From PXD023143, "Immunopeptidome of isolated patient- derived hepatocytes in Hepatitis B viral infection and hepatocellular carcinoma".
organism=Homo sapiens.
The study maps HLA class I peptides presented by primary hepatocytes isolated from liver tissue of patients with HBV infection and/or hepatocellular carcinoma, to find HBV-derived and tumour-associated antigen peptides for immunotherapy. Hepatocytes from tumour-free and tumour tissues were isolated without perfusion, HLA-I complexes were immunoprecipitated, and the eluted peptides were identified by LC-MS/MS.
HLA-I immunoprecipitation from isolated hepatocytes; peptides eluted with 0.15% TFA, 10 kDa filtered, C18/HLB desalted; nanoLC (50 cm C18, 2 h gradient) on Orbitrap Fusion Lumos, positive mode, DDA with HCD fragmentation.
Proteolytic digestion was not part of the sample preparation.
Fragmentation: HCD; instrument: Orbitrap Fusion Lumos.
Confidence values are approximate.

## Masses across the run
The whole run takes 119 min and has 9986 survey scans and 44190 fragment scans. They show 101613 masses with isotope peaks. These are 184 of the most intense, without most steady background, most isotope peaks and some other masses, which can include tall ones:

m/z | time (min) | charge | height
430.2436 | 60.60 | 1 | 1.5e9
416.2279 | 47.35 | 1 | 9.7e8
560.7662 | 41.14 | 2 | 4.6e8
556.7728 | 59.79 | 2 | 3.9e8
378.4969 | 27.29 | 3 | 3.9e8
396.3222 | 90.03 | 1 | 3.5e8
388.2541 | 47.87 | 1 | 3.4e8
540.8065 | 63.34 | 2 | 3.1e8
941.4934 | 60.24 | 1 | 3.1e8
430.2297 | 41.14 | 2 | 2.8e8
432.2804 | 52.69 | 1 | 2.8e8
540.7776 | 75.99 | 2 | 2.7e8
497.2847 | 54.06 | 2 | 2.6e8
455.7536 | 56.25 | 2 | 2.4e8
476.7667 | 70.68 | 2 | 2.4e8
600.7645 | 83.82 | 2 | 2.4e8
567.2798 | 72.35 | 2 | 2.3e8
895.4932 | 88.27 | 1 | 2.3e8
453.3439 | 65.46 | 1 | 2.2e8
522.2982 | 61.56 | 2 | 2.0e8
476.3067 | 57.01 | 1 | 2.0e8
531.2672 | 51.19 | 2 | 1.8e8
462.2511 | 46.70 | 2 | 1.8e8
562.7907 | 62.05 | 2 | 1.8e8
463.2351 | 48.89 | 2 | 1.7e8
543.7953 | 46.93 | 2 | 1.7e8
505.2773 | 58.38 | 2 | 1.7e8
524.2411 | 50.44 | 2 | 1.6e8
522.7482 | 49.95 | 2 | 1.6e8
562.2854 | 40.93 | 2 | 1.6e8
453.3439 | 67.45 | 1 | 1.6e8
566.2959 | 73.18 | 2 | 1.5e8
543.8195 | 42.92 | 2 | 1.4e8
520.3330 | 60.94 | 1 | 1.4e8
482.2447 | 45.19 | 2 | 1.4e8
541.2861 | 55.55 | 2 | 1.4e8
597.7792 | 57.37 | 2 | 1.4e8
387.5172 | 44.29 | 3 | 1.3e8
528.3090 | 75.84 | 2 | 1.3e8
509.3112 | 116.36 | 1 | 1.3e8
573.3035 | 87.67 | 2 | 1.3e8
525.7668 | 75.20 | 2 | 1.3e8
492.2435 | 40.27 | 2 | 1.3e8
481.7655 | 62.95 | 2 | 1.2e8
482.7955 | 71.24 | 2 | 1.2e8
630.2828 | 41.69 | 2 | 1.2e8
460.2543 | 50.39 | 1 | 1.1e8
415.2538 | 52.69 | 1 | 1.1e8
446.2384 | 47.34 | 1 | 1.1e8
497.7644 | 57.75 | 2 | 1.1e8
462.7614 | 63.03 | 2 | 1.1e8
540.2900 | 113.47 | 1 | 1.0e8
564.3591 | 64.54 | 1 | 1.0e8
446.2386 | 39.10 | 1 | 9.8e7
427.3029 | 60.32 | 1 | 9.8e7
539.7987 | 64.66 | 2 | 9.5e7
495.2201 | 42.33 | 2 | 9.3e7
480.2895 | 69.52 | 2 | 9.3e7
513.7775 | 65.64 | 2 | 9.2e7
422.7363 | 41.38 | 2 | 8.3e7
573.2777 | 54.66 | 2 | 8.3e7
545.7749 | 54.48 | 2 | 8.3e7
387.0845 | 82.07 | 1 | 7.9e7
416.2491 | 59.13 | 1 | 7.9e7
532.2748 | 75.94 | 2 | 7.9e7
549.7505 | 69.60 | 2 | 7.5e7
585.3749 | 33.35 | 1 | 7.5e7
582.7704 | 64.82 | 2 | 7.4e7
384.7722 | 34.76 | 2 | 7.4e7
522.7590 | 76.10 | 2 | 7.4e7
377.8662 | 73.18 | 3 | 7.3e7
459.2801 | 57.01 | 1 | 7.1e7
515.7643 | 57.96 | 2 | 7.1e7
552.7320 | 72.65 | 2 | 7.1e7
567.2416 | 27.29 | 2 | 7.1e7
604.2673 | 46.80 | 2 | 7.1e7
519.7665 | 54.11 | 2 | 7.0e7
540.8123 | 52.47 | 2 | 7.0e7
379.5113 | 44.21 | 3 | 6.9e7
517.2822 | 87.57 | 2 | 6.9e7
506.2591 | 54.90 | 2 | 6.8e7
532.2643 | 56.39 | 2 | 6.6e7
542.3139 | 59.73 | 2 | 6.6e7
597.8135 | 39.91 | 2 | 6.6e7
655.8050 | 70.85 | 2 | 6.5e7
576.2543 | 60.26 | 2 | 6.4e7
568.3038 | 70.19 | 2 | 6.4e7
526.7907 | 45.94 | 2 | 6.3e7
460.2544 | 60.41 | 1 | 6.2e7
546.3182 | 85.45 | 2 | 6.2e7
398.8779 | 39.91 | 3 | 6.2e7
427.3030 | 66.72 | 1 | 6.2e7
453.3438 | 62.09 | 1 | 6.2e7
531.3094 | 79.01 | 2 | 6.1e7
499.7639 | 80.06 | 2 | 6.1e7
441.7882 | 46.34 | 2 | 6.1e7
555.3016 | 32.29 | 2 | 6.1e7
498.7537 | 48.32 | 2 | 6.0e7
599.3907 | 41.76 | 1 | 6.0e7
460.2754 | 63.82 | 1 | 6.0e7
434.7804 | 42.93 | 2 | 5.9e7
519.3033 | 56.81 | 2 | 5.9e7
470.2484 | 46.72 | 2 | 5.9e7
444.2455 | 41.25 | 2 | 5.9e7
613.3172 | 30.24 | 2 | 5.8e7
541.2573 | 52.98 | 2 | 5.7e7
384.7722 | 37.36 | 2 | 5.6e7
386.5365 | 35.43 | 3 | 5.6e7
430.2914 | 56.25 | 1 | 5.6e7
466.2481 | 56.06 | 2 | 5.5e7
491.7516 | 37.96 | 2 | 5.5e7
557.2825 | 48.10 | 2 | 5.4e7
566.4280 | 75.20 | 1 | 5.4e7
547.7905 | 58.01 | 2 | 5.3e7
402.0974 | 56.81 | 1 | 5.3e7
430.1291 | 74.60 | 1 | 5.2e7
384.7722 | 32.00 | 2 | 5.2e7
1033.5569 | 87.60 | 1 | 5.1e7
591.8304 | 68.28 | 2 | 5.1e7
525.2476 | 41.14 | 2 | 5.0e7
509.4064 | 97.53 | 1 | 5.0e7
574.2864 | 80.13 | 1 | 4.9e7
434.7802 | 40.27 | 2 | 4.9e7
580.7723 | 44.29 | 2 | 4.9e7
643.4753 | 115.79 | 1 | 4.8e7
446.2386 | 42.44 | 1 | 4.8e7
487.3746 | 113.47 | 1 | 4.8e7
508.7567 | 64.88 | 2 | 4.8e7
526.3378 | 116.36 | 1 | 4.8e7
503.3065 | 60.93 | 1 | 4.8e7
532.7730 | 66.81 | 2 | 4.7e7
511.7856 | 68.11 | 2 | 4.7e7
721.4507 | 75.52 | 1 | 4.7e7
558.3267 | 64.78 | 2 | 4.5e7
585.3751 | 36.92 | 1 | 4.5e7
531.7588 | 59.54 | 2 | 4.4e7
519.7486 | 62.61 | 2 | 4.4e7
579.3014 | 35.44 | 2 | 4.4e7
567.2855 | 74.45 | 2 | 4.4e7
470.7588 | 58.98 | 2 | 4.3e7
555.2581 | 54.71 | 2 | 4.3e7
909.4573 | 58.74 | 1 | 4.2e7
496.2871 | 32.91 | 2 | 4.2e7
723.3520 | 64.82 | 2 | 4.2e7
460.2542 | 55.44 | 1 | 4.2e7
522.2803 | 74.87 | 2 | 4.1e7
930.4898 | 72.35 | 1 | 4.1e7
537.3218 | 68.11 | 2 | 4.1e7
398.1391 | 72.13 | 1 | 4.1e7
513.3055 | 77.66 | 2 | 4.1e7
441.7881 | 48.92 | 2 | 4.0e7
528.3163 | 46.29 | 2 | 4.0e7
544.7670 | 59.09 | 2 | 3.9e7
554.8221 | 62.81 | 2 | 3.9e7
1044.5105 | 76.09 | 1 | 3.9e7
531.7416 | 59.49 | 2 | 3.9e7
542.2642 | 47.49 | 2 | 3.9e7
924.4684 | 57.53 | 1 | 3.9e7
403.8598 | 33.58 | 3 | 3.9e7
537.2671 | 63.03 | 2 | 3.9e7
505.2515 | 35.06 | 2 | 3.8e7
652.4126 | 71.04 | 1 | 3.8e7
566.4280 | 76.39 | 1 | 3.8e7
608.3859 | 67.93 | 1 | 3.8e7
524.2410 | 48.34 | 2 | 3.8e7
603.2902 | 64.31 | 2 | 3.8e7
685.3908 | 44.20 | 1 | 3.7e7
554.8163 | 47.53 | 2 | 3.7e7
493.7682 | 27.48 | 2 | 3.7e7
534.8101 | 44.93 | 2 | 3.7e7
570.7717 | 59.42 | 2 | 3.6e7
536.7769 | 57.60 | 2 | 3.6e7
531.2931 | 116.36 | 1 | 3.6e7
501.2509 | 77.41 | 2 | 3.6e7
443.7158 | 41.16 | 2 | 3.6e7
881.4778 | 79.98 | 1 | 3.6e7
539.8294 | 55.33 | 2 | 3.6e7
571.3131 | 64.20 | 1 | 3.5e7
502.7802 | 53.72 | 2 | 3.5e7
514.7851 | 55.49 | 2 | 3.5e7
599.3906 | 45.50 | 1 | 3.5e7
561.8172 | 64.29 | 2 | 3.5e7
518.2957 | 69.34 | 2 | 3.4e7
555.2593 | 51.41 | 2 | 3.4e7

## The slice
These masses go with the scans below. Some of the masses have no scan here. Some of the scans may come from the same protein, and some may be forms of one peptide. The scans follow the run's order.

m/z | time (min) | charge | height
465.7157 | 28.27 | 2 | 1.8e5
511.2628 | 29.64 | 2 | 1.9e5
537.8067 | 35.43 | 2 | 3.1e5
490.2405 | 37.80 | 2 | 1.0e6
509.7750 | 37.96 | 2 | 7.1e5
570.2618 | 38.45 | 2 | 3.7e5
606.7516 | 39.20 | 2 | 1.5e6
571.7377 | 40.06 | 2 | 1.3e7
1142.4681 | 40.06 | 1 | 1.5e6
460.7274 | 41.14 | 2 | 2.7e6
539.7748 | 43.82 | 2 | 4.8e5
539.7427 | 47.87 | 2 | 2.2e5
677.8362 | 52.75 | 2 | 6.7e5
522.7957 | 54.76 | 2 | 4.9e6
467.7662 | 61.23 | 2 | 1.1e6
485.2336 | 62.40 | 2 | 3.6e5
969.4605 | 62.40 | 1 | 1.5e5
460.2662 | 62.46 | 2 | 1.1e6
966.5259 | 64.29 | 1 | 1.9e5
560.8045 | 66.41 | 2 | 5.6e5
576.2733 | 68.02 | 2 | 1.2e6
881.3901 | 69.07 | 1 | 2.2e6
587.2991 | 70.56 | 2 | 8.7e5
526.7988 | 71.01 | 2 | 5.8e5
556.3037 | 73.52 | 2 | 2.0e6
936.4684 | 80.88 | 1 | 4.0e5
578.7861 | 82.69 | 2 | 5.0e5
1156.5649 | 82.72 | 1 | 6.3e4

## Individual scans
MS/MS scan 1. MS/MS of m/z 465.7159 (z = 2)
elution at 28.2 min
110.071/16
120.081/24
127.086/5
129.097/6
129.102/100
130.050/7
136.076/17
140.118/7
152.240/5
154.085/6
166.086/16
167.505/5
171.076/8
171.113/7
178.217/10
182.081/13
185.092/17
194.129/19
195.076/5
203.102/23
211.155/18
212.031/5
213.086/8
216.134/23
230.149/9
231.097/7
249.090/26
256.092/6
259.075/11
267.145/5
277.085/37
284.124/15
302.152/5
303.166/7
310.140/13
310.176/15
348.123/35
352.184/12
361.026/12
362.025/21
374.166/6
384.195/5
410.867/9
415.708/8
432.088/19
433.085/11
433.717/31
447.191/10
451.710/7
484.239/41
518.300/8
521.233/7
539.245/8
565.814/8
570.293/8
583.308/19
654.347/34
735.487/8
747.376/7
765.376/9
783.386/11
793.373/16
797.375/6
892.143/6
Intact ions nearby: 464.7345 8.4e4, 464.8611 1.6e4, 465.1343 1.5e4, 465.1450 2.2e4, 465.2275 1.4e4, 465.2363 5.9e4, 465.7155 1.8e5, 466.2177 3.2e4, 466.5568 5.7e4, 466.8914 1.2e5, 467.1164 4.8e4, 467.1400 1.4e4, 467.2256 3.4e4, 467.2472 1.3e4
Fragment ions: 182.081: y1+ +Y; 310.176: y2+ +K; 484.239: y4+ +SS; 583.308: y5+ +V; 654.347: y6+ +A; 783.386: y7+ +E; 277.085: b2+ +M[Oxidation]E; 348.123: b3+ +A; 447.191: b4+ +V; 765.376: y7-H2O+; 213.086: b2-CH4SO+; 259.075: b2-H2O+; 284.124: b3-CH4SO+; 249.090: a2+; 433.717: prec-CH4SO++; 303.166: int SSK; 136.076: imm(Y)
Best candidate: M[Oxidation]EAVSSKY [near certain, 99%]
From: NADP-dependent malic enzyme (ME1, P48163)

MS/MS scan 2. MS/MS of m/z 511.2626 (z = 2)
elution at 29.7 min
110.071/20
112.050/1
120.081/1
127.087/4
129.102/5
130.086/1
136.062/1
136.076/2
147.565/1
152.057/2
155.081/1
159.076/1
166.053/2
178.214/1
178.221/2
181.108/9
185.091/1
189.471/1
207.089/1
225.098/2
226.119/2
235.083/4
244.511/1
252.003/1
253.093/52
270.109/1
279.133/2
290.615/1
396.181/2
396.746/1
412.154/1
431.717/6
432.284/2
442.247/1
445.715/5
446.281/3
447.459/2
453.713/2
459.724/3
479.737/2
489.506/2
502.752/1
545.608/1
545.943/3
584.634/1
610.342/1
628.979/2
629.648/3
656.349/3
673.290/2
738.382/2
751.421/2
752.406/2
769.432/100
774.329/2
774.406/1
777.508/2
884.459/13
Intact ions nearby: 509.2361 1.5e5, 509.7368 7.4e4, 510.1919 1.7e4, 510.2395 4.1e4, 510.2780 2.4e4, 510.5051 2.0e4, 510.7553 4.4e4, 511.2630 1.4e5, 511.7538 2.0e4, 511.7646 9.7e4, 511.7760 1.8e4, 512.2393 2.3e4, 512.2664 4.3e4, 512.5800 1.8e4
Fragment ions: 166.053: y1+ +M[Oxidation]; 656.349: y5+; 253.093: b2+ +DH; 769.432: b6+; 235.083: b2-H2O+; 751.421: b6-H2O+; 752.406: b6-NH3+; 225.098: a2+; 502.752: prec-NH3++; 110.071: imm(H); 120.081: imm(F)
Best candidate: DHLKKFSM[Oxidation] [toss-up, 60%]; or none of these [toss-up, 40%]
From: Ankyrin repeat domain-containing protein 18B (ANKRD18B, A2A2Z9), if the peptide is right

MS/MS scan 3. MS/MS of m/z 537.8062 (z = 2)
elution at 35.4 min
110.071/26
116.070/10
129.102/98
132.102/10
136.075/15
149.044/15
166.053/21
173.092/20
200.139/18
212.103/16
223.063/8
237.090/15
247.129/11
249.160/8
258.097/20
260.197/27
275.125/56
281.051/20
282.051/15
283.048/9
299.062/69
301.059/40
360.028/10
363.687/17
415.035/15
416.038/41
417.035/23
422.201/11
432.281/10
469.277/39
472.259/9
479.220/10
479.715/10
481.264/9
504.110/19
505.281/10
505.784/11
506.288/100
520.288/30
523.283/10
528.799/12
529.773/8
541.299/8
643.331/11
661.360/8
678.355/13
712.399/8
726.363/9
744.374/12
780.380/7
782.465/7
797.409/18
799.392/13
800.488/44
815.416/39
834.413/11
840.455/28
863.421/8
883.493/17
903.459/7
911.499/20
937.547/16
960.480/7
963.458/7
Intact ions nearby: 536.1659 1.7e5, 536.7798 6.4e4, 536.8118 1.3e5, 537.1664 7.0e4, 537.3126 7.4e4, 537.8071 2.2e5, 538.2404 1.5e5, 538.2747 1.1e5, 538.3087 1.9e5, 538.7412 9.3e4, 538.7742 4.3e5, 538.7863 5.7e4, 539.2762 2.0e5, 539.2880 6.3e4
Fragment ions: 132.102: y1+ +L; 260.197: y2+ +K; 432.281: y4+ +TA; 800.488: y8+; 937.547: y9+ +H; 469.277: y9++; 275.125: b2+ +HH; 643.331: b6+; 744.374: b7+ +T; 815.416: b8+ +A; 472.259: b9++ +K; 726.363: b7-H2O+; 363.687: b7-H2O++; 797.409: b8-H2O+; 247.129: a2+; 528.799: prec-H2O++; 110.071: imm(H)
Best candidate: HHGPTITAKL [near certain, 99%]
From: Protein AMBP (AMBP, P02760)
Likely also present: LEERLAQAM[Oxidation], 2+, precursor 538.77. Ions: 166.053: y1+; 237.090: y2+; 712.399: b6+; 834.413: y7+; 840.455: b7+; 911.499: b8+; 963.458: y8+

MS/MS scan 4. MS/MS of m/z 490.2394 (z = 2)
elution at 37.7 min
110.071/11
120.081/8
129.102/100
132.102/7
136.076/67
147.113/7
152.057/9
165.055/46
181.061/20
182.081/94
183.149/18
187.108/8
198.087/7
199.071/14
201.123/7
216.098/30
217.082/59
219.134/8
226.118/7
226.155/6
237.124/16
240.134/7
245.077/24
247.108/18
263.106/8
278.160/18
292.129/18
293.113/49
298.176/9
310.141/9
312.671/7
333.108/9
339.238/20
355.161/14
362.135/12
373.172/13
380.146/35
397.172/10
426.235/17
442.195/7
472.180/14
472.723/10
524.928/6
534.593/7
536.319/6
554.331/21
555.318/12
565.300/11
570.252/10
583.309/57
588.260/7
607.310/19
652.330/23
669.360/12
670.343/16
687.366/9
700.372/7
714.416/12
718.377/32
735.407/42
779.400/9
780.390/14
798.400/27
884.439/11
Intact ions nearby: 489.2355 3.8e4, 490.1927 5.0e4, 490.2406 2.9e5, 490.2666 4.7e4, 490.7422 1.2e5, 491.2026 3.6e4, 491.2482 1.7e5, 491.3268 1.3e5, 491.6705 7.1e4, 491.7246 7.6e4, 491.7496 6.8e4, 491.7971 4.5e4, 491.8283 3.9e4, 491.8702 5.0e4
Fragment ions: 182.081: y1+ +Y; 310.141: y2+ +Q; 397.172: y3+ +S; 607.310: y5+ +PI; 735.407: y6+ +K; 245.077: b2+ +DE; 373.172: b3+ +K; 583.309: b5+ +PI; 670.343: b6+ +S; 798.400: b7+ +Q; 292.129: y2-H2O+; 293.113: y2-NH3+; 380.146: y3-NH3+; 718.377: y6-NH3+; 355.161: b3-H2O+; 565.300: b5-H2O+; 652.330: b6-H2O+; 780.390: b7-H2O+; 217.082: a2+; 555.318: a5+; 198.087: int SQ-H2O; 201.123: int IS; 216.098: int SQ; 226.155: int KP; 298.176: int PIS; 339.238: int KPI; 426.235: int PISQ; 136.076: imm(Y)
Best candidate: DEKPISQY [near certain, 99%]
From: Antigen peptide transporter 2 (TAP2, Q03519)

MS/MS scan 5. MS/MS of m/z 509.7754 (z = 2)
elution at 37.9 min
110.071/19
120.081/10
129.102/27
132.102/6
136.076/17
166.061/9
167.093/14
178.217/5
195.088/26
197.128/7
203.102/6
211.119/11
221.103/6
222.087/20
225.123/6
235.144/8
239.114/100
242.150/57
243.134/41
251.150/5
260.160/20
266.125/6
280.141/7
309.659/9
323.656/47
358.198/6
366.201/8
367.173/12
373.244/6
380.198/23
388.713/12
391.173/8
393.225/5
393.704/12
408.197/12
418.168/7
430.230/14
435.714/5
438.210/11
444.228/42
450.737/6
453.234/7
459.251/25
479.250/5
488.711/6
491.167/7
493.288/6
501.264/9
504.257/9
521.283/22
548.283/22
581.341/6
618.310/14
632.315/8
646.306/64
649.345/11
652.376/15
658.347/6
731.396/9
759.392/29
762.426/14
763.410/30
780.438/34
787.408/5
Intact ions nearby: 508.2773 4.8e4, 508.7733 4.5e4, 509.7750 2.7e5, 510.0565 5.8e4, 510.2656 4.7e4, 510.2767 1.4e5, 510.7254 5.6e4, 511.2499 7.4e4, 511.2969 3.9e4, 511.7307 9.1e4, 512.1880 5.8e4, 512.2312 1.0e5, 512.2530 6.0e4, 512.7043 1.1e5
Fragment ions: 132.102: y1+ +L; 260.160: y2+ +Q; 373.244: y3+ +I; 581.341: y5+ +AH; 652.376: y6+ +A; 780.438: y7+ +Q; 459.251: y8++ +H; 239.114: b2+ +TH; 367.173: b3+ +Q; 438.210: b4+ +A; 646.306: b6+ +AH; 323.656: b6++; 759.392: b7+ +I; 380.198: b7++; 444.228: b8++ +Q; 242.150: y2-H2O+; 243.134: y2-NH3+; 763.410: y7-NH3+; 450.737: y8-NH3++; 221.103: b2-H2O+; 435.714: b8-NH3++; 211.119: a2+; 618.310: a6+; 731.396: a7+; 501.264: prec-NH3++; 251.150: int HI; 266.125: int HQ; 280.141: int AAH; 393.225: int AAHI; 408.197: int HQAA; 110.071: imm(H)
Best candidate: THQAAHIQL [near certain, 99%]
From: Growth hormone receptor (GHR, P10912)

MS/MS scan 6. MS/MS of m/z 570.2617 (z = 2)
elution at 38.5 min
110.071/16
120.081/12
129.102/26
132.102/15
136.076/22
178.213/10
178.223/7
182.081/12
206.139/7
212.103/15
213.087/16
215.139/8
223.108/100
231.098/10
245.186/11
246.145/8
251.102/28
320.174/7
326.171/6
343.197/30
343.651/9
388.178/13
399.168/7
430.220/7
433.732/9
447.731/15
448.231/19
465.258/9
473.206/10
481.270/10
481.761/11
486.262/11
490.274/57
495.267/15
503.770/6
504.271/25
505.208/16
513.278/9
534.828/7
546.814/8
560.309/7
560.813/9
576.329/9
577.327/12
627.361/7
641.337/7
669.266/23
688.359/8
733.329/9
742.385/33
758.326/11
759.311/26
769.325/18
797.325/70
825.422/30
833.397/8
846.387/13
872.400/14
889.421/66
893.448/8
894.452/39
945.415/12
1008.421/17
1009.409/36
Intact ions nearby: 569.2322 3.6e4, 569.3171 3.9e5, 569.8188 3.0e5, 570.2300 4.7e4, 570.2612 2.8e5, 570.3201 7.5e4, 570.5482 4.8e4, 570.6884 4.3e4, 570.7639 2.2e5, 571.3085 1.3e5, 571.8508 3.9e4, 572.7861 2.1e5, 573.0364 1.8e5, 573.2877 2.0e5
Fragment ions: 132.102: y1+ +L; 246.145: y2+ +N; 343.197: y3+ +P; 627.361: y5+ +RQ; 742.385: y6+ +D; 889.421: y7+ +M[Oxidation]; 251.102: b2+ +SY; 669.266: b5+ +M[Oxidation]DR; 797.325: b6+ +Q; 399.168: b6++; 1008.421: b8+ +PN; 326.171: y3-NH3+; 825.422: y7-CH4SO+; 872.400: y7-NH3+; 733.329: b6-CH4SO+; 223.108: a2+; 769.325: a6+; 136.076: imm(Y)
Best candidate: SYM[Oxidation]DRQPNL [near certain, 99%]
From: Antigen peptide transporter 2 (TAP2, Q03519)

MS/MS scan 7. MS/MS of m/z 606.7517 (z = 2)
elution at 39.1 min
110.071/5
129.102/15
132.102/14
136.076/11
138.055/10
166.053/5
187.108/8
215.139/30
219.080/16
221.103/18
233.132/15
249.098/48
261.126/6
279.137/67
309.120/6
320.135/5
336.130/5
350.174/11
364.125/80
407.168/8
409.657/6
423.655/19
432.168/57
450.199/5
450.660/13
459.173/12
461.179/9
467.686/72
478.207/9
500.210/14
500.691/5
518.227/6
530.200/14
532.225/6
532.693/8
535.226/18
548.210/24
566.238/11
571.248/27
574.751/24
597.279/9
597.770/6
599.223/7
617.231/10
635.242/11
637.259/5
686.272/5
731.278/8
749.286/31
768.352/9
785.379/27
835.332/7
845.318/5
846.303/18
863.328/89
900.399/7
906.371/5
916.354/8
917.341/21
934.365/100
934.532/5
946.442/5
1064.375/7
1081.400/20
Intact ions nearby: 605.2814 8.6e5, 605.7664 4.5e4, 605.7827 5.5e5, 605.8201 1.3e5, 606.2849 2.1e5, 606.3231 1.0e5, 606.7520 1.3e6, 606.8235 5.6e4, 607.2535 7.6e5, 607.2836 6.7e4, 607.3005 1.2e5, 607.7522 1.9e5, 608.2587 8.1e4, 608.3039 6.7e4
Fragment ions: 132.102: y1+ +L; 279.137: y2+ +M[Oxidation]; 350.174: y3+ +A; 249.098: b2+ +[Gln->pyro-Glu]-QH; 364.125: b3+ +D; 461.179: b4+ +P; 548.210: b5+ +S; 635.242: b6+ +S; 749.286: b7+ +N; 863.328: b8+ +N; 432.168: b8++; 934.365: b9+ +A; 467.686: b9++; 1081.400: b10+ +M[Oxidation]; 215.139: y2-CH4SO+; 261.126: y2-H2O+; 785.379: y8-CH4SO+; 530.200: b5-H2O+; 617.231: b6-H2O+; 309.120: b6-H2O++; 731.278: b7-H2O+; 845.318: b8-H2O+; 846.303: b8-NH3+; 423.655: b8-NH3++; 916.354: b9-H2O+; 917.341: b9-NH3+; 459.173: b9-NH3++; 1064.375: b10-NH3+; 532.693: b10-NH3++; 221.103: a2+; 336.130: a3+; 835.332: a8+; 906.371: a9+; 574.751: prec-CH4SO++; 219.080: int AM[Oxidation]; 500.210: int PSSNN; 571.248: int PSSNNA; 110.071: imm(H)
Best candidate: [Gln->pyro-Glu]-QHDPSSNNAM[Oxidation]L [near certain, 99%]
From: Transformation/transcription domain-associated protein (TRRAP, Q9Y4A5)

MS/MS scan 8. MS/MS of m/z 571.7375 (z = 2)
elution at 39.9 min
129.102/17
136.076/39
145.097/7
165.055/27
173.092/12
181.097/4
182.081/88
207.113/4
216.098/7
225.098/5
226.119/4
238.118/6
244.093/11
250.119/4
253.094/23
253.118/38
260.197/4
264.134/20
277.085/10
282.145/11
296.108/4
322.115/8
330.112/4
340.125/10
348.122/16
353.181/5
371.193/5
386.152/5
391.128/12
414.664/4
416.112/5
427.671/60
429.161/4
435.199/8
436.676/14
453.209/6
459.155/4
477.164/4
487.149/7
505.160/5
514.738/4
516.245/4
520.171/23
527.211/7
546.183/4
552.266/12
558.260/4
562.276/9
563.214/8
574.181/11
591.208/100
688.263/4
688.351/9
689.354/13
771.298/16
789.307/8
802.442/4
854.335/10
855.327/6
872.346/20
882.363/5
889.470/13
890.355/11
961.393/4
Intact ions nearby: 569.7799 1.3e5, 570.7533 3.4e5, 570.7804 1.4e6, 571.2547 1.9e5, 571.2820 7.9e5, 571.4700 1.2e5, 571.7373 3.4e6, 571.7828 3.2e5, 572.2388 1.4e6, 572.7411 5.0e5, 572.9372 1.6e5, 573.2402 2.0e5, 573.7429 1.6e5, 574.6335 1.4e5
Fragment ions: 182.081: y1+ +Y; 253.118: y2+ +A; 552.266: y5+ +PTT; 244.093: b2+ +NE; 391.128: b3+ +M[Oxidation]; 520.171: b4+ +E; 591.208: b5+ +A; 688.263: b6+ +P; 789.307: b7+ +T; 890.355: b8+ +T; 961.393: b9+ +A; 527.211: b5-CH4SO+; 574.181: b5-NH3+; 771.298: b7-H2O+; 872.346: b8-H2O+; 216.098: a2+; 563.214: a5+; 145.097: int TA-CO; 173.092: int TA; 277.085: int EM[Oxidation]; 330.112: int M[Oxidation]EA-H2O; 348.122: int M[Oxidation]EA; 371.193: int APTT; 477.164: int EM[Oxidation]EA; 136.076: imm(Y)
Best candidate: NEM[Oxidation]EAPTTAY [near certain, 99%]
From: Hematopoietic lineage cell-specific protein (HCLS1, P14317)

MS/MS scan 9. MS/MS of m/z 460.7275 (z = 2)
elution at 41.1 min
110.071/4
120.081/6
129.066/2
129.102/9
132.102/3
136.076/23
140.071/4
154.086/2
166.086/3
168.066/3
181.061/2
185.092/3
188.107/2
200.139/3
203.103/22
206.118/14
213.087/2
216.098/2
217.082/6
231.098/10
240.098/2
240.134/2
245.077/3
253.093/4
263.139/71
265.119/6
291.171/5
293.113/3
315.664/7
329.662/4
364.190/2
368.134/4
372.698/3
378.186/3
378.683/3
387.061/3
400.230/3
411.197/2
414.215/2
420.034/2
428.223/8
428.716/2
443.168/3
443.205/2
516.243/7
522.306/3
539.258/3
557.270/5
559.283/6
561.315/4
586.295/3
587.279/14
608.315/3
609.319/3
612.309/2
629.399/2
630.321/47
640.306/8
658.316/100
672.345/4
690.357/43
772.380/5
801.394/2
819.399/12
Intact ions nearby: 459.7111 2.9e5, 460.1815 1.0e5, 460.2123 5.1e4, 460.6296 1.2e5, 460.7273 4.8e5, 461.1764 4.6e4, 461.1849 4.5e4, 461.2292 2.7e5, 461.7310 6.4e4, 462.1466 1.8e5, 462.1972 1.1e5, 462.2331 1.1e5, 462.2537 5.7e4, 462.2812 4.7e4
Fragment ions: 166.086: y1+ +F; 263.139: y2+ +P; 561.315: y5+ +RAA; 690.357: y6+ +E; 819.399: y7+ +E; 231.098: b2+ +TE; 516.243: b4+ +ER; 587.279: b5+ +A; 658.316: b6+ +A; 329.662: b6++; 378.186: b7++ +P; 672.345: y6-H2O+; 801.394: y7-H2O+; 213.087: b2-H2O+; 640.306: b6-H2O+; 203.103: a2+; 559.283: a5+; 630.321: a6+; 240.134: int AAP; 428.223: int ERAA; 120.081: imm(F)
Best candidate: TEERAAPF [near certain, 99%]
From: Inorganic pyrophosphatase (PPA1, Q15181)

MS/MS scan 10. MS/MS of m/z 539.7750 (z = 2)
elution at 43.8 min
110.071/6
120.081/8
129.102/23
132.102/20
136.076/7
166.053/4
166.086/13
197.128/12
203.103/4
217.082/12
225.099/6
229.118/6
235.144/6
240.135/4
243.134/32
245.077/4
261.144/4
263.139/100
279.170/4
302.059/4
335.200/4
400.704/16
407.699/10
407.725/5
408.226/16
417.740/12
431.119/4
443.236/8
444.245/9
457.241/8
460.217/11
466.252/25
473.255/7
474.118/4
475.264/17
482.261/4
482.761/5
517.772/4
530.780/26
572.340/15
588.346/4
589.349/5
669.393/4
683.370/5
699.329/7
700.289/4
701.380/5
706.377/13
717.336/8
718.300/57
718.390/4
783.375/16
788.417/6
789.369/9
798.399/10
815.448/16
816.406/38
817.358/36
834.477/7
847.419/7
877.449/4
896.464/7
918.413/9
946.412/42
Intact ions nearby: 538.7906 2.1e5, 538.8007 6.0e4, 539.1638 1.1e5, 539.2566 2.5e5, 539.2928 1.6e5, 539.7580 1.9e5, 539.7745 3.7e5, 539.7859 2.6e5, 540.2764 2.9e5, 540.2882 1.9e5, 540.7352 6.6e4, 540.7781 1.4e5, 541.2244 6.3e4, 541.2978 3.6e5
Fragment ions: 166.086: y1+ +F; 263.139: y2+ +P; 706.377: y6+; 834.477: y7+ +K; 417.740: y7++; 482.261: y8++ +E; 245.077: b2+ +DE; 717.336: b6+; 816.406: b7+ +V; 473.255: y8-H2O++; 699.329: b6-H2O+; 798.399: b7-H2O+; 217.082: a2+; 788.417: a7+; 444.245: int TKDV; 120.081: imm(F); 482.761: y8++ M+1
Best candidate: DEKTKDVPF [near certain, 99%]
From: A-kinase anchor protein 12 (AKAP12, Q02952)

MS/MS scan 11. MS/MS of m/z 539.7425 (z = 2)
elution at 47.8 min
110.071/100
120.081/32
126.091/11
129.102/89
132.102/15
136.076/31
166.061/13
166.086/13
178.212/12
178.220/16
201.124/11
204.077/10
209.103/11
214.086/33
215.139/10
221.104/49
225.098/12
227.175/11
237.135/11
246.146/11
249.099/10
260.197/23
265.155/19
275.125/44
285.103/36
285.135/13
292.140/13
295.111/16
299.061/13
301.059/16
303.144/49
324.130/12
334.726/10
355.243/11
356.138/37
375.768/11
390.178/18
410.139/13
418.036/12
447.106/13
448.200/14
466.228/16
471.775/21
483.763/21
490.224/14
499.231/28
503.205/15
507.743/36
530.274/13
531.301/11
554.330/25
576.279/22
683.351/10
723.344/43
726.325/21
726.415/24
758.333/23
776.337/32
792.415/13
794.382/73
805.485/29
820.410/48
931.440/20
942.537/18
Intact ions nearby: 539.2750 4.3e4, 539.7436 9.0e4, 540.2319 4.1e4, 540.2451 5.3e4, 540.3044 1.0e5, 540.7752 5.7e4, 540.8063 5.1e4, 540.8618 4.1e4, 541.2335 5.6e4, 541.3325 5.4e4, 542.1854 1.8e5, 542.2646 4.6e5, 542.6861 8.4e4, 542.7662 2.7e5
Fragment ions: 166.086: y1+ +F; 303.144: y2+ +H; 390.178: y3+ +S; 576.279: y5+ +SV; 723.344: y6+ +F; 794.382: y7+ +A; 931.440: y8+ +H; 466.228: y8++; 285.103: b2+ +M[Oxidation]H; 356.138: b3+ +A; 503.205: b4+ +F; 776.337: b7+ +SVS; 285.135: y2-H2O+; 221.104: b2-CH4SO+; 292.140: b3-CH4SO+; 758.333: b7-H2O+; 448.200: b8-H2O++; 507.743: prec-CH4SO++; 110.071: imm(H); 120.081: imm(F)
Best candidate: M[Oxidation]HAFSVSHF [near certain, 99%]
From: cGMP-dependent 3',5'-cyclic phosphodiesterase (PDE2A, O00408)

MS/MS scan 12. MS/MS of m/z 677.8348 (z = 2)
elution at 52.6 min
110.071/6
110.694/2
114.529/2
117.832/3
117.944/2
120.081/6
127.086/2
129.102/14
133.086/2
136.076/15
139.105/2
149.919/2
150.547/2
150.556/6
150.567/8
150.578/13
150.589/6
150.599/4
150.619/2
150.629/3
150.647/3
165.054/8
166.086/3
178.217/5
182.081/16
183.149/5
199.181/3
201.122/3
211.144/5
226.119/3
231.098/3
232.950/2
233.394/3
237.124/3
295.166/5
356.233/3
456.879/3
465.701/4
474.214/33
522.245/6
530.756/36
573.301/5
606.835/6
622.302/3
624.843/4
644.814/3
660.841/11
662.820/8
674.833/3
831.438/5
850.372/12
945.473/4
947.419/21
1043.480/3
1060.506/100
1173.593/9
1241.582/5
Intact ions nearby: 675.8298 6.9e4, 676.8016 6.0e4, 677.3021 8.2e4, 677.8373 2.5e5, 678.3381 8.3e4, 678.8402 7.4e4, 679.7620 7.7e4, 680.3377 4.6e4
Fragment ions: no ion series assigned
Best candidate: no confident match

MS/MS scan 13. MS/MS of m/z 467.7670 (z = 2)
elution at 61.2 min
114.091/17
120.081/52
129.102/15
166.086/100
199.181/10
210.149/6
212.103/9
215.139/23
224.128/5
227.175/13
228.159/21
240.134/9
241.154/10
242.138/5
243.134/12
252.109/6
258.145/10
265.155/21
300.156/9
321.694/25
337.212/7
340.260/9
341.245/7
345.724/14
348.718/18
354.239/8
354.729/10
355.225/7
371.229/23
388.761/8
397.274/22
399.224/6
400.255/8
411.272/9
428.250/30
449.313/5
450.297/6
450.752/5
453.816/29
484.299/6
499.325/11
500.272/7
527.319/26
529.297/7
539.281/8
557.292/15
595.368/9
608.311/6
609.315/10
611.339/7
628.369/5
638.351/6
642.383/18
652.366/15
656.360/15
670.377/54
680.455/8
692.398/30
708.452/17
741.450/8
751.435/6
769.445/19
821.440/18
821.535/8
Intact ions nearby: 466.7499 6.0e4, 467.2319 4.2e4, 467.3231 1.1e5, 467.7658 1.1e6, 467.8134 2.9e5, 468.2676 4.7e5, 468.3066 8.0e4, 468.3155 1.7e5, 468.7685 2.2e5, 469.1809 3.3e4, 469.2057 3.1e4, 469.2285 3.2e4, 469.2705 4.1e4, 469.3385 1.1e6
Fragment ions: 166.086: y1+ +F; 265.155: y2+ +V; 692.398: y6+; 821.440: y7+ +E; 243.134: b2+ +LE; 371.229: b3+ +K; 500.272: b4+ +E; 557.292: b5+ +G; 670.377: b6+ +I; 769.445: b7+ +V; 539.281: b5-H2O+; 652.366: b6-H2O+; 751.435: b7-H2O+; 215.139: a2+; 529.297: a5+; 642.383: a6+; 741.450: a7+; 240.134: int EK-H2O; 258.145: int EK; 300.156: int EGI; 399.224: int EGIV; 428.250: int KEGI; 120.081: imm(F)
Best candidate: LEKEGIVF [near certain, 99%]
From: Protein mono-ADP-ribosyltransferase PARP4 (PARP4, Q9UKK3)

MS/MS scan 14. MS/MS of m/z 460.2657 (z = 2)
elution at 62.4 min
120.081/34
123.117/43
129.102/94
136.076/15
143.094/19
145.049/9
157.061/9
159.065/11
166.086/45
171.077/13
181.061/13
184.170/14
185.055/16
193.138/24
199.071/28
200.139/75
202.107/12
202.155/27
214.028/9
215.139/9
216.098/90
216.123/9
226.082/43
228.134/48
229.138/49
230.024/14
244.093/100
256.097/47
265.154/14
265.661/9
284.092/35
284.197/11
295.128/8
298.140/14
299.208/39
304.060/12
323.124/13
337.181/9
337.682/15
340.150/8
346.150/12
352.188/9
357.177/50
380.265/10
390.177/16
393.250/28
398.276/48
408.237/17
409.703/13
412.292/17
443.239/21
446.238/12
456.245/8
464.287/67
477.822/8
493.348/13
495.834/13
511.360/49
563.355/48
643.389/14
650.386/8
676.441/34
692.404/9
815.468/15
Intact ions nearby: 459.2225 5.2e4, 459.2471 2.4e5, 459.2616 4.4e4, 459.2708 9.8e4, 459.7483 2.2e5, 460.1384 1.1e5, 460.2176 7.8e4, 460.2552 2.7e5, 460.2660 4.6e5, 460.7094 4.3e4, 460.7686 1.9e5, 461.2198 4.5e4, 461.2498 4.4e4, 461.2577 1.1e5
Fragment ions: 166.086: y1+ +F; 265.154: y2+ +V; 393.250: y3+ +K; 464.287: y4+ +A; 563.355: y5+ +V; 676.441: y6+ +L; 244.093: b2+ +NE; 357.177: b3+ +L; 456.245: b4+ +V; 226.082: b2-H2O+; 340.150: b3-NH3+; 216.098: a2+; 284.197: int LVA; 299.208: int VAK; 398.276: int VAKV; 412.292: int LVAK; 120.081: imm(F)
Best candidate: NELVAKVF [near certain, 99%]
From: cGMP-dependent 3',5'-cyclic phosphodiesterase (PDE2A, O00408)

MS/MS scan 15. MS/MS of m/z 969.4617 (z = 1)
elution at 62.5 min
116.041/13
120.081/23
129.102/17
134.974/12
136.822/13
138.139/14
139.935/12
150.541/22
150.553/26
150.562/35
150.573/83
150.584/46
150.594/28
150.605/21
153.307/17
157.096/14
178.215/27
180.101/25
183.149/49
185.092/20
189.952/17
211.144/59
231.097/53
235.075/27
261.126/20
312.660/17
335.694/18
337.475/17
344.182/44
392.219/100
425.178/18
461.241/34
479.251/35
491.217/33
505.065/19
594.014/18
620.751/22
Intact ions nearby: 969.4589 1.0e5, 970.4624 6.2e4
Fragment ions: 392.219: y3+ +PLY; 479.251: y4+ +S; 231.097: b2+ +TE; 344.182: b3+ +I; 491.217: b4+ +M[Oxidation]; 461.241: y4-H2O+
Best candidate: TEIM[Oxidation]SPLY [near certain, 99%]
From: pre-rRNA 2'-O-ribose RNA methyltransferase FTSJ3 (FTSJ3, Q8IY81)

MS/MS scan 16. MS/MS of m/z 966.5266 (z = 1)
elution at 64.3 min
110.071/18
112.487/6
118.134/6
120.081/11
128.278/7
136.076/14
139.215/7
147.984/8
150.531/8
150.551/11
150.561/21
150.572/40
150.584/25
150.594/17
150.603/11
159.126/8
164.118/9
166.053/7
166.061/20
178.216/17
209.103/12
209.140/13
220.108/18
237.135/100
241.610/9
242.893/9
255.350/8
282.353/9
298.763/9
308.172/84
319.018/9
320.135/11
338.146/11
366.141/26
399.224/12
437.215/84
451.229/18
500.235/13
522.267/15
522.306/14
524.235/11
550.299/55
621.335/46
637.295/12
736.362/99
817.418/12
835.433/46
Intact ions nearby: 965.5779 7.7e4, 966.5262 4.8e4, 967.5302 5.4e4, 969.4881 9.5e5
Fragment ions: 237.135: b2+ +VH; 308.172: b3+ +A; 437.215: b4+ +E; 550.299: b5+ +L; 621.335: b6+ +A; 736.362: b7+ +D; 835.433: b8+ +V; 399.224: y4-H2O+; 817.418: b8-H2O+; 209.140: a2+; 522.306: a5+; 209.103: int HA; 320.135: int HAE-H2O; 338.146: int HAE; 451.229: int HAEL; 110.071: imm(H)
Best candidate: VHAELADVL [near certain, 99%]
From: T-complex protein 1 subunit zeta (CCT6A, P40227) (or a close relative)

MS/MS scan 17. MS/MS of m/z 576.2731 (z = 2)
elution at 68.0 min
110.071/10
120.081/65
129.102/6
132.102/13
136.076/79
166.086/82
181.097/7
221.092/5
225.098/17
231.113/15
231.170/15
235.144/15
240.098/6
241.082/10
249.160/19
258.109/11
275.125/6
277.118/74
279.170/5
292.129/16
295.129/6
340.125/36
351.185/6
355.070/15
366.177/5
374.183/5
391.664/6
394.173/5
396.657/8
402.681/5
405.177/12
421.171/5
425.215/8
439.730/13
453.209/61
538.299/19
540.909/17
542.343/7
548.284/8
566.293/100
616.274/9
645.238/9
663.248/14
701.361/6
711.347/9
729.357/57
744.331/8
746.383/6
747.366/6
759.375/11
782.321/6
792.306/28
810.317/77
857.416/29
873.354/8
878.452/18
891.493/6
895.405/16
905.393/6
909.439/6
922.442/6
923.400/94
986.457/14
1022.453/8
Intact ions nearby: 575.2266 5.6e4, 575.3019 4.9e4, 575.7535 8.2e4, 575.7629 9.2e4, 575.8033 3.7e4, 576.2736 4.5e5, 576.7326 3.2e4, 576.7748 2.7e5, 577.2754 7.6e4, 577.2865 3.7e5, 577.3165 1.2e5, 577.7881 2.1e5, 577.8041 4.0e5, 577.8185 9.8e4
Fragment ions: 166.086: y1+ +F; 295.129: y2+ +E; 225.098: b2+ +SH; 340.125: b3+ +D; 453.209: b4+ +L; 566.293: b5+ +L; 729.357: b6+ +Y; 857.416: b7+ +Q; 986.457: b8+ +E; 277.118: y2-H2O+; 405.177: y3-H2O+; 909.439: y7-H2O+; 548.284: b5-H2O+; 711.347: b6-H2O+; 425.215: a4+; 538.299: a5+; 701.361: a6+; 240.098: int QE-H2O; 258.109: int QE; 292.129: int YQ; 366.177: int HDL; 421.171: int YQE; 110.071: imm(H); 120.081: imm(F); 136.076: imm(Y)
Best candidate: SHDLLYQEF [near certain, 99%]
From: Transformation/transcription domain-associated protein (TRRAP, Q9Y4A5)

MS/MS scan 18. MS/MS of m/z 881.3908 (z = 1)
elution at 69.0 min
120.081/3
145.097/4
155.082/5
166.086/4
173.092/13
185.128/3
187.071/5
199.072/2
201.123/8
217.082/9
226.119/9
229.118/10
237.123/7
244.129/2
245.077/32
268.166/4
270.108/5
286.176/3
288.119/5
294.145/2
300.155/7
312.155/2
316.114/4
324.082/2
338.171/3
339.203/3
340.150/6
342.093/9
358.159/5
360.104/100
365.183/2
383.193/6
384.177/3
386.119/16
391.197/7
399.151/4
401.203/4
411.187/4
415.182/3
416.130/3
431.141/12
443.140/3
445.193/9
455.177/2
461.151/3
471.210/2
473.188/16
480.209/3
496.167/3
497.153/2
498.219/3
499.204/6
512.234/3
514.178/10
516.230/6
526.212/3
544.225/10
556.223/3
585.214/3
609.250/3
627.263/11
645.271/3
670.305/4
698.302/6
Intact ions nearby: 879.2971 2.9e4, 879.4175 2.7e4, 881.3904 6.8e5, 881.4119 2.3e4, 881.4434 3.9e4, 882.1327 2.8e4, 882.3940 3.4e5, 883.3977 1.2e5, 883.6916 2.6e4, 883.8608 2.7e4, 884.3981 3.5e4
Fragment ions: 166.086: y1+ +F; 237.123: y2+ +A; 338.171: y3+ +T; 245.077: b2+ +DE; 360.104: b3+ +D; 473.188: b4+ +L; 544.225: b5+ +A; 645.271: b6+ +T; 391.197: y4-H2O+; 455.177: b4-H2O+; 526.212: b5-H2O+; 627.263: b6-H2O+; 698.302: b7-H2O+; 217.082: a2+; 445.193: a4+; 516.230: a5+; 145.097: int AT-CO; 155.082: int AT-H2O; 173.092: int AT; 185.128: int LA; 201.123: int DL-CO; 226.119: int ATA-H2O; 229.118: int DL; 244.129: int ATA; 268.166: int LAT-H2O; 286.176: int LAT; 300.155: int DLA; 340.150: int EDL-H2O; 358.159: int EDL; 401.203: int DLAT; 120.081: imm(F)
Best candidate: DEDLATAF [near certain, 99%]
From: cGMP-dependent 3',5'-cyclic phosphodiesterase (PDE2A, O00408)

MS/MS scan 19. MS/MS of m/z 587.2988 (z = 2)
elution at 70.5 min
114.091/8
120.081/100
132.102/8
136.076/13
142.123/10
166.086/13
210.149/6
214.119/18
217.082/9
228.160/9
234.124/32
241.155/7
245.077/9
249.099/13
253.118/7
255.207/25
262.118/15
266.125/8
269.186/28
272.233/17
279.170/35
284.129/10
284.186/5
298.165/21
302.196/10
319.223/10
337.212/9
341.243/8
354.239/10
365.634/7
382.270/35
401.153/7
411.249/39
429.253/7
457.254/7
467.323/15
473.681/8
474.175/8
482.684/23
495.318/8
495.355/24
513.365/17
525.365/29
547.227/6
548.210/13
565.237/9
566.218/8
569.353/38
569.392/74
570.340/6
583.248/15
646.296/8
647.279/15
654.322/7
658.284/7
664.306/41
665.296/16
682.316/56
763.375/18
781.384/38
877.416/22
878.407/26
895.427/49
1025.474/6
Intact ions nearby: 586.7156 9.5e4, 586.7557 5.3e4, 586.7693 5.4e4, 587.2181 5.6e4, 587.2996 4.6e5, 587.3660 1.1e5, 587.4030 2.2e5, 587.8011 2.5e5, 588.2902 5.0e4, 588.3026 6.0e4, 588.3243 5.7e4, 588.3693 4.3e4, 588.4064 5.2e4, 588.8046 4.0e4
Fragment ions: 132.102: y1+ +L; 279.170: y2+ +F; 266.125: b2+ +QH; 583.248: b5+ +TDT; 682.316: b6+ +V; 781.384: b7+ +V; 895.427: b8+ +N; 114.091: y1-H2O+; 249.099: b2-NH3+; 565.237: b5-H2O+; 566.218: b5-NH3+; 664.306: b6-H2O+; 665.296: b6-NH3+; 763.375: b7-H2O+; 877.416: b8-H2O+; 878.407: b8-NH3+; 1025.474: b9-NH3+; 654.322: a6+; 120.081: imm(F)
Best candidate: QHTDTVVNFL [near certain, 99%]
From: Transformation/transcription domain-associated protein (TRRAP, Q9Y4A5)

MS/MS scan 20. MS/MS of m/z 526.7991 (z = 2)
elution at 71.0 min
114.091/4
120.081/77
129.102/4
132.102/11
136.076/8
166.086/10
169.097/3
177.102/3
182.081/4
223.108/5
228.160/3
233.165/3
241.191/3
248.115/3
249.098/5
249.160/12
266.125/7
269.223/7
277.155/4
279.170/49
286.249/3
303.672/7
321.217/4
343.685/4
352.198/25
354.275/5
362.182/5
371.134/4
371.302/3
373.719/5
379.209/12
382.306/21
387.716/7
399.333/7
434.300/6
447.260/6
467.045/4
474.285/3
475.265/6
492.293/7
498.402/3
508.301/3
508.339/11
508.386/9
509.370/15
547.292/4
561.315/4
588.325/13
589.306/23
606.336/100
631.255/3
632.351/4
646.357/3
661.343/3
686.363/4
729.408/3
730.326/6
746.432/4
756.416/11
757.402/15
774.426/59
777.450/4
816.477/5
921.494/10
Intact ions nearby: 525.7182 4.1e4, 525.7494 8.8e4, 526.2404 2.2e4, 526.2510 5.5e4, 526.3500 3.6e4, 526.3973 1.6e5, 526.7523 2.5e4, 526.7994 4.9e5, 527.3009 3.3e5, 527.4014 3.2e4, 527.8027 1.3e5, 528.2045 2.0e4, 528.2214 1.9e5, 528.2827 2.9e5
Fragment ions: 132.102: y1+ +L; 279.170: y2+ +F; 447.260: y4+ +PA; 266.125: b2+ +QH; 379.209: b3+ +I; 492.293: b4+ +L; 606.336: b5+ +N; 303.672: b5++; 352.198: b6++ +P; 774.426: b7+ +A; 387.716: b7++; 921.494: b8+ +F; 114.091: y1-H2O+; 248.115: b2-H2O+; 249.098: b2-NH3+; 362.182: b3-NH3+; 474.285: b4-H2O+; 475.265: b4-NH3+; 588.325: b5-H2O+; 589.306: b5-NH3+; 686.363: b6-NH3+; 343.685: b6-NH3++; 756.416: b7-H2O+; 757.402: b7-NH3+; 746.432: a7+; 169.097: int PA; 120.081: imm(F)
Best candidate: QHILNPAFL [near certain, 99%]
From: Transformation/transcription domain-associated protein (TRRAP, Q9Y4A5)

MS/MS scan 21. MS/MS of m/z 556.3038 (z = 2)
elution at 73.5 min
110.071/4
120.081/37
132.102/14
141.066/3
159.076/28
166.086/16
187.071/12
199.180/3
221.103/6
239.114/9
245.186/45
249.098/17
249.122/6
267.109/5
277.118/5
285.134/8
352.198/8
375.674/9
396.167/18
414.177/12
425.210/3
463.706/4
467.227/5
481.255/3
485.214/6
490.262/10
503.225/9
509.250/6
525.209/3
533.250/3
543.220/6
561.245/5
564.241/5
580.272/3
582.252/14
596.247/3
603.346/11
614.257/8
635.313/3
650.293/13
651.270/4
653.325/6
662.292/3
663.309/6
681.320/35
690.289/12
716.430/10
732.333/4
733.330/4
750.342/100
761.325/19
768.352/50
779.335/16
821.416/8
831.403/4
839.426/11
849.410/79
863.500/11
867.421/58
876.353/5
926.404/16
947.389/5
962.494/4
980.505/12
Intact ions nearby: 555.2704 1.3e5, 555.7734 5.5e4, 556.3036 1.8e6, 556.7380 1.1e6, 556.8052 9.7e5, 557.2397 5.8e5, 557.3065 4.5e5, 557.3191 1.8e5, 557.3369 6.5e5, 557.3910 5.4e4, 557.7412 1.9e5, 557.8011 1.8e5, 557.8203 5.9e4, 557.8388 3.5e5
Fragment ions: 132.102: y1+ +L; 245.186: y2+ +L; 239.114: b2+ +TH; 352.198: b3+ +L; 467.227: b4+ +D; 582.252: b5+ +D; 681.320: b6+ +V; 768.352: b7+ +S; 867.421: b8+ +V; 980.505: b9+ +L; 221.103: b2-H2O+; 564.241: b5-H2O+; 663.309: b6-H2O+; 750.342: b7-H2O+; 375.674: b7-H2O++; 849.410: b8-H2O+; 425.210: b8-H2O++; 962.494: b9-H2O+; 653.325: a6+; 839.426: a8+; 110.071: imm(H)
Best candidate: THLDDVSVLL [near certain, 99%]
From: cGMP-dependent 3',5'-cyclic phosphodiesterase (PDE2A, O00408)
Likely also present: DAFEFHEAF, 2+, precursor 556.74. Ions: 166.086: y1+; 187.071: b2+; 503.225: y4+; 650.293: y5+; 779.335: y6+; 876.353: b7+; 926.404: y7+; 947.389: b8+

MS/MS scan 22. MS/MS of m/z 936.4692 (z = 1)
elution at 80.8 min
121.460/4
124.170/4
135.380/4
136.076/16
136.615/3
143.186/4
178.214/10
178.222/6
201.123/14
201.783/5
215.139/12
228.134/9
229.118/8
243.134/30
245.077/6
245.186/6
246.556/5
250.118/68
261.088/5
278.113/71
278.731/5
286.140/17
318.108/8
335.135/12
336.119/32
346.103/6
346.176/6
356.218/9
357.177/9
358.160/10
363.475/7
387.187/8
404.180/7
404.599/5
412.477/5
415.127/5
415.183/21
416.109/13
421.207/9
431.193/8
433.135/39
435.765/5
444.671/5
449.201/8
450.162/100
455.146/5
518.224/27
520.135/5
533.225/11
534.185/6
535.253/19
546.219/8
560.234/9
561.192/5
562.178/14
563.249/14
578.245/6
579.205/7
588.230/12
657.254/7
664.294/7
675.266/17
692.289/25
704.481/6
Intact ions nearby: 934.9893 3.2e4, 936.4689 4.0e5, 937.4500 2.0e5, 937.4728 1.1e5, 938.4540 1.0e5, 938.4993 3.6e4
Fragment ions: 245.186: y2+ +LL; 278.113: b2+ +NY; 335.135: b3+ +G; 450.162: b4+ +D; 563.249: b5+ +I; 692.289: b6+ +E; 356.218: y3-H2O+; 433.135: b4-NH3+; 546.219: b5-NH3+; 675.266: b6-NH3+; 250.118: a2+; 535.253: a5+; 664.294: a6+; 201.123: int DI-CO; 215.139: int IE-CO; 229.118: int DI; 243.134: int IE; 286.140: int GDI; 336.119: int YGD; 358.160: int DIE; 415.183: int GDIE; 449.201: int YGDI; 136.076: imm(Y)
Best candidate: NYGDIELL [near certain, 99%]
From: Transformation/transcription domain-associated protein (TRRAP, Q9Y4A5)

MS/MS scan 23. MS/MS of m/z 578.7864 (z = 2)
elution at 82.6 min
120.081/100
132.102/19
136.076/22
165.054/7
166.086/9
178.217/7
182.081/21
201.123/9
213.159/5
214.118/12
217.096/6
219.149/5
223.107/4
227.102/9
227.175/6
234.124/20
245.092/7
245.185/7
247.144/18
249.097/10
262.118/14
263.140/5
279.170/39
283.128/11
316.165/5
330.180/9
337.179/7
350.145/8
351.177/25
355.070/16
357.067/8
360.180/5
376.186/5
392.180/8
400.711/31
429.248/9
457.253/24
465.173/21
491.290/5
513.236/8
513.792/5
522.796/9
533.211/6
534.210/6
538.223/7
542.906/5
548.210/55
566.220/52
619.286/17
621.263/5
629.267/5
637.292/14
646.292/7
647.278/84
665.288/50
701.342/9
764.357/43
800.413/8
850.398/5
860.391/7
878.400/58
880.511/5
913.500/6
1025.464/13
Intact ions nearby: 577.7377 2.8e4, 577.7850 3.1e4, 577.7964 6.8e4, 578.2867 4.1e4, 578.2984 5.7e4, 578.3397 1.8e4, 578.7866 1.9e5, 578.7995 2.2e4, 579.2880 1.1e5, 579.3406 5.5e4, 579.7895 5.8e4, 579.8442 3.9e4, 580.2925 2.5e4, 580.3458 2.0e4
Against scan 19, the neutral mass is about 17.02 Da lighter. The peaks in common include scan 19's y1+ and y2+. Shifted by that mass: scan 19's b2+ to 249.097, b5+ to 566.220, b6+ to 665.288, b7+ to 764.357, b8+ to 878.400.
Fragment ions: 132.102: y1+ +L; 279.170: y2+ +F; 249.097: b2+ +[Gln->pyro-Glu]-QH; 350.145: b3+ +T; 465.173: b4+ +D; 566.220: b5+ +T; 665.288: b6+ +V; 764.357: b7+ +V; 878.400: b8+ +N; 1025.464: b9+ +F; 513.236: b9++; 376.186: y3-NH3+; 548.210: b5-H2O+; 647.278: b6-H2O+; 860.391: b8-H2O+; 538.223: a5+; 637.292: a6+; 201.123: int TV; 214.118: int VN; 234.124: int NF-CO; 262.118: int NF; 120.081: imm(F)
Best candidate: [Gln->pyro-Glu]-QHTDTVVNFL [near certain, 99%]
From: Transformation/transcription domain-associated protein (TRRAP, Q9Y4A5)

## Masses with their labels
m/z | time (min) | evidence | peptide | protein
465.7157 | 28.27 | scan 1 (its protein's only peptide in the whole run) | M[Oxidation]EAVSSKY | ME1 (rests on one peptide)
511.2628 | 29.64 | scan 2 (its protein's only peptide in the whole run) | DHLKKFSM[Oxidation] (uncertain) | ANKRD18B, if the peptide is right (rests on one peptide)
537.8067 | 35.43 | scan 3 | HHGPTITAKL | AMBP
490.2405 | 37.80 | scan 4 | DEKPISQY | TAP2
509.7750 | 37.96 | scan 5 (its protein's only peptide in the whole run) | THQAAHIQL | GHR (rests on one peptide)
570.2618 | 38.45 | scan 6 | SYM[Oxidation]DRQPNL | TAP2
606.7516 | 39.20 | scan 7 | [Gln->pyro-Glu]-QHDPSSNNAM[Oxidation]L | TRRAP
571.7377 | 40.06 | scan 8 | NEM[Oxidation]EAPTTAY | HCLS1
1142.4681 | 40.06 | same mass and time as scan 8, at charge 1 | NEM[Oxidation]EAPTTAY | HCLS1
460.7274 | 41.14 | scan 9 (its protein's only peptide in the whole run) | TEERAAPF | PPA1 (rests on one peptide)
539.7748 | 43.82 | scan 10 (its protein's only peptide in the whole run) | DEKTKDVPF | AKAP12 (rests on one peptide)
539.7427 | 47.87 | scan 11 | M[Oxidation]HAFSVSHF | PDE2A
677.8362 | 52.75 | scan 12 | unknown | -
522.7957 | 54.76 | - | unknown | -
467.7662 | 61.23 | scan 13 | LEKEGIVF | PARP4
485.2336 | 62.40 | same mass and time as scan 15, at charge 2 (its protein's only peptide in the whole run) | TEIM[Oxidation]SPLY | FTSJ3 (rests on one peptide)
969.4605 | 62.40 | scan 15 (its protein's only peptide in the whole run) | TEIM[Oxidation]SPLY | FTSJ3 (rests on one peptide)
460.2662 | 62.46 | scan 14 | NELVAKVF | PDE2A
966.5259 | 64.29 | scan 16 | VHAELADVL | CCT6A (or a close relative)
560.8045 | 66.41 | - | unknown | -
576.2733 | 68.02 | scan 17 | SHDLLYQEF | TRRAP
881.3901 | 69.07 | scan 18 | DEDLATAF | PDE2A
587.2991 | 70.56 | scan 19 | QHTDTVVNFL | TRRAP
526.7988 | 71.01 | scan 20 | QHILNPAFL | TRRAP
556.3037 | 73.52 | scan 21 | THLDDVSVLL | PDE2A
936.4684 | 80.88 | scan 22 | NYGDIELL | TRRAP
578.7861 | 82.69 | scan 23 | [Gln->pyro-Glu]-QHTDTVVNFL | TRRAP
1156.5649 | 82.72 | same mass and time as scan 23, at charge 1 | [Gln->pyro-Glu]-QHTDTVVNFL | TRRAP

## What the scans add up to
- Scans 4 and 6: 2 peptides of Antigen peptide transporter 2 (TAP2, Q03519). These scans cover residues 445-453 and 530-537 of its 686 residues.
- Scans 7, 17, 19, 20, 22 and 23: 5 peptides of Transformation/transcription domain-associated protein (TRRAP, Q9Y4A5). These scans cover residues 771-779, 1707-1714, 1774-1782, 2092-2101 and 3022-3032 of its 3859 residues.
- Scans 11, 14, 18 and 21: 4 peptides of cGMP-dependent 3',5'-cyclic phosphodiesterase (PDE2A, O00408). These scans cover residues 405-414, 438-445, 533-540 and 659-667 of its 941 residues.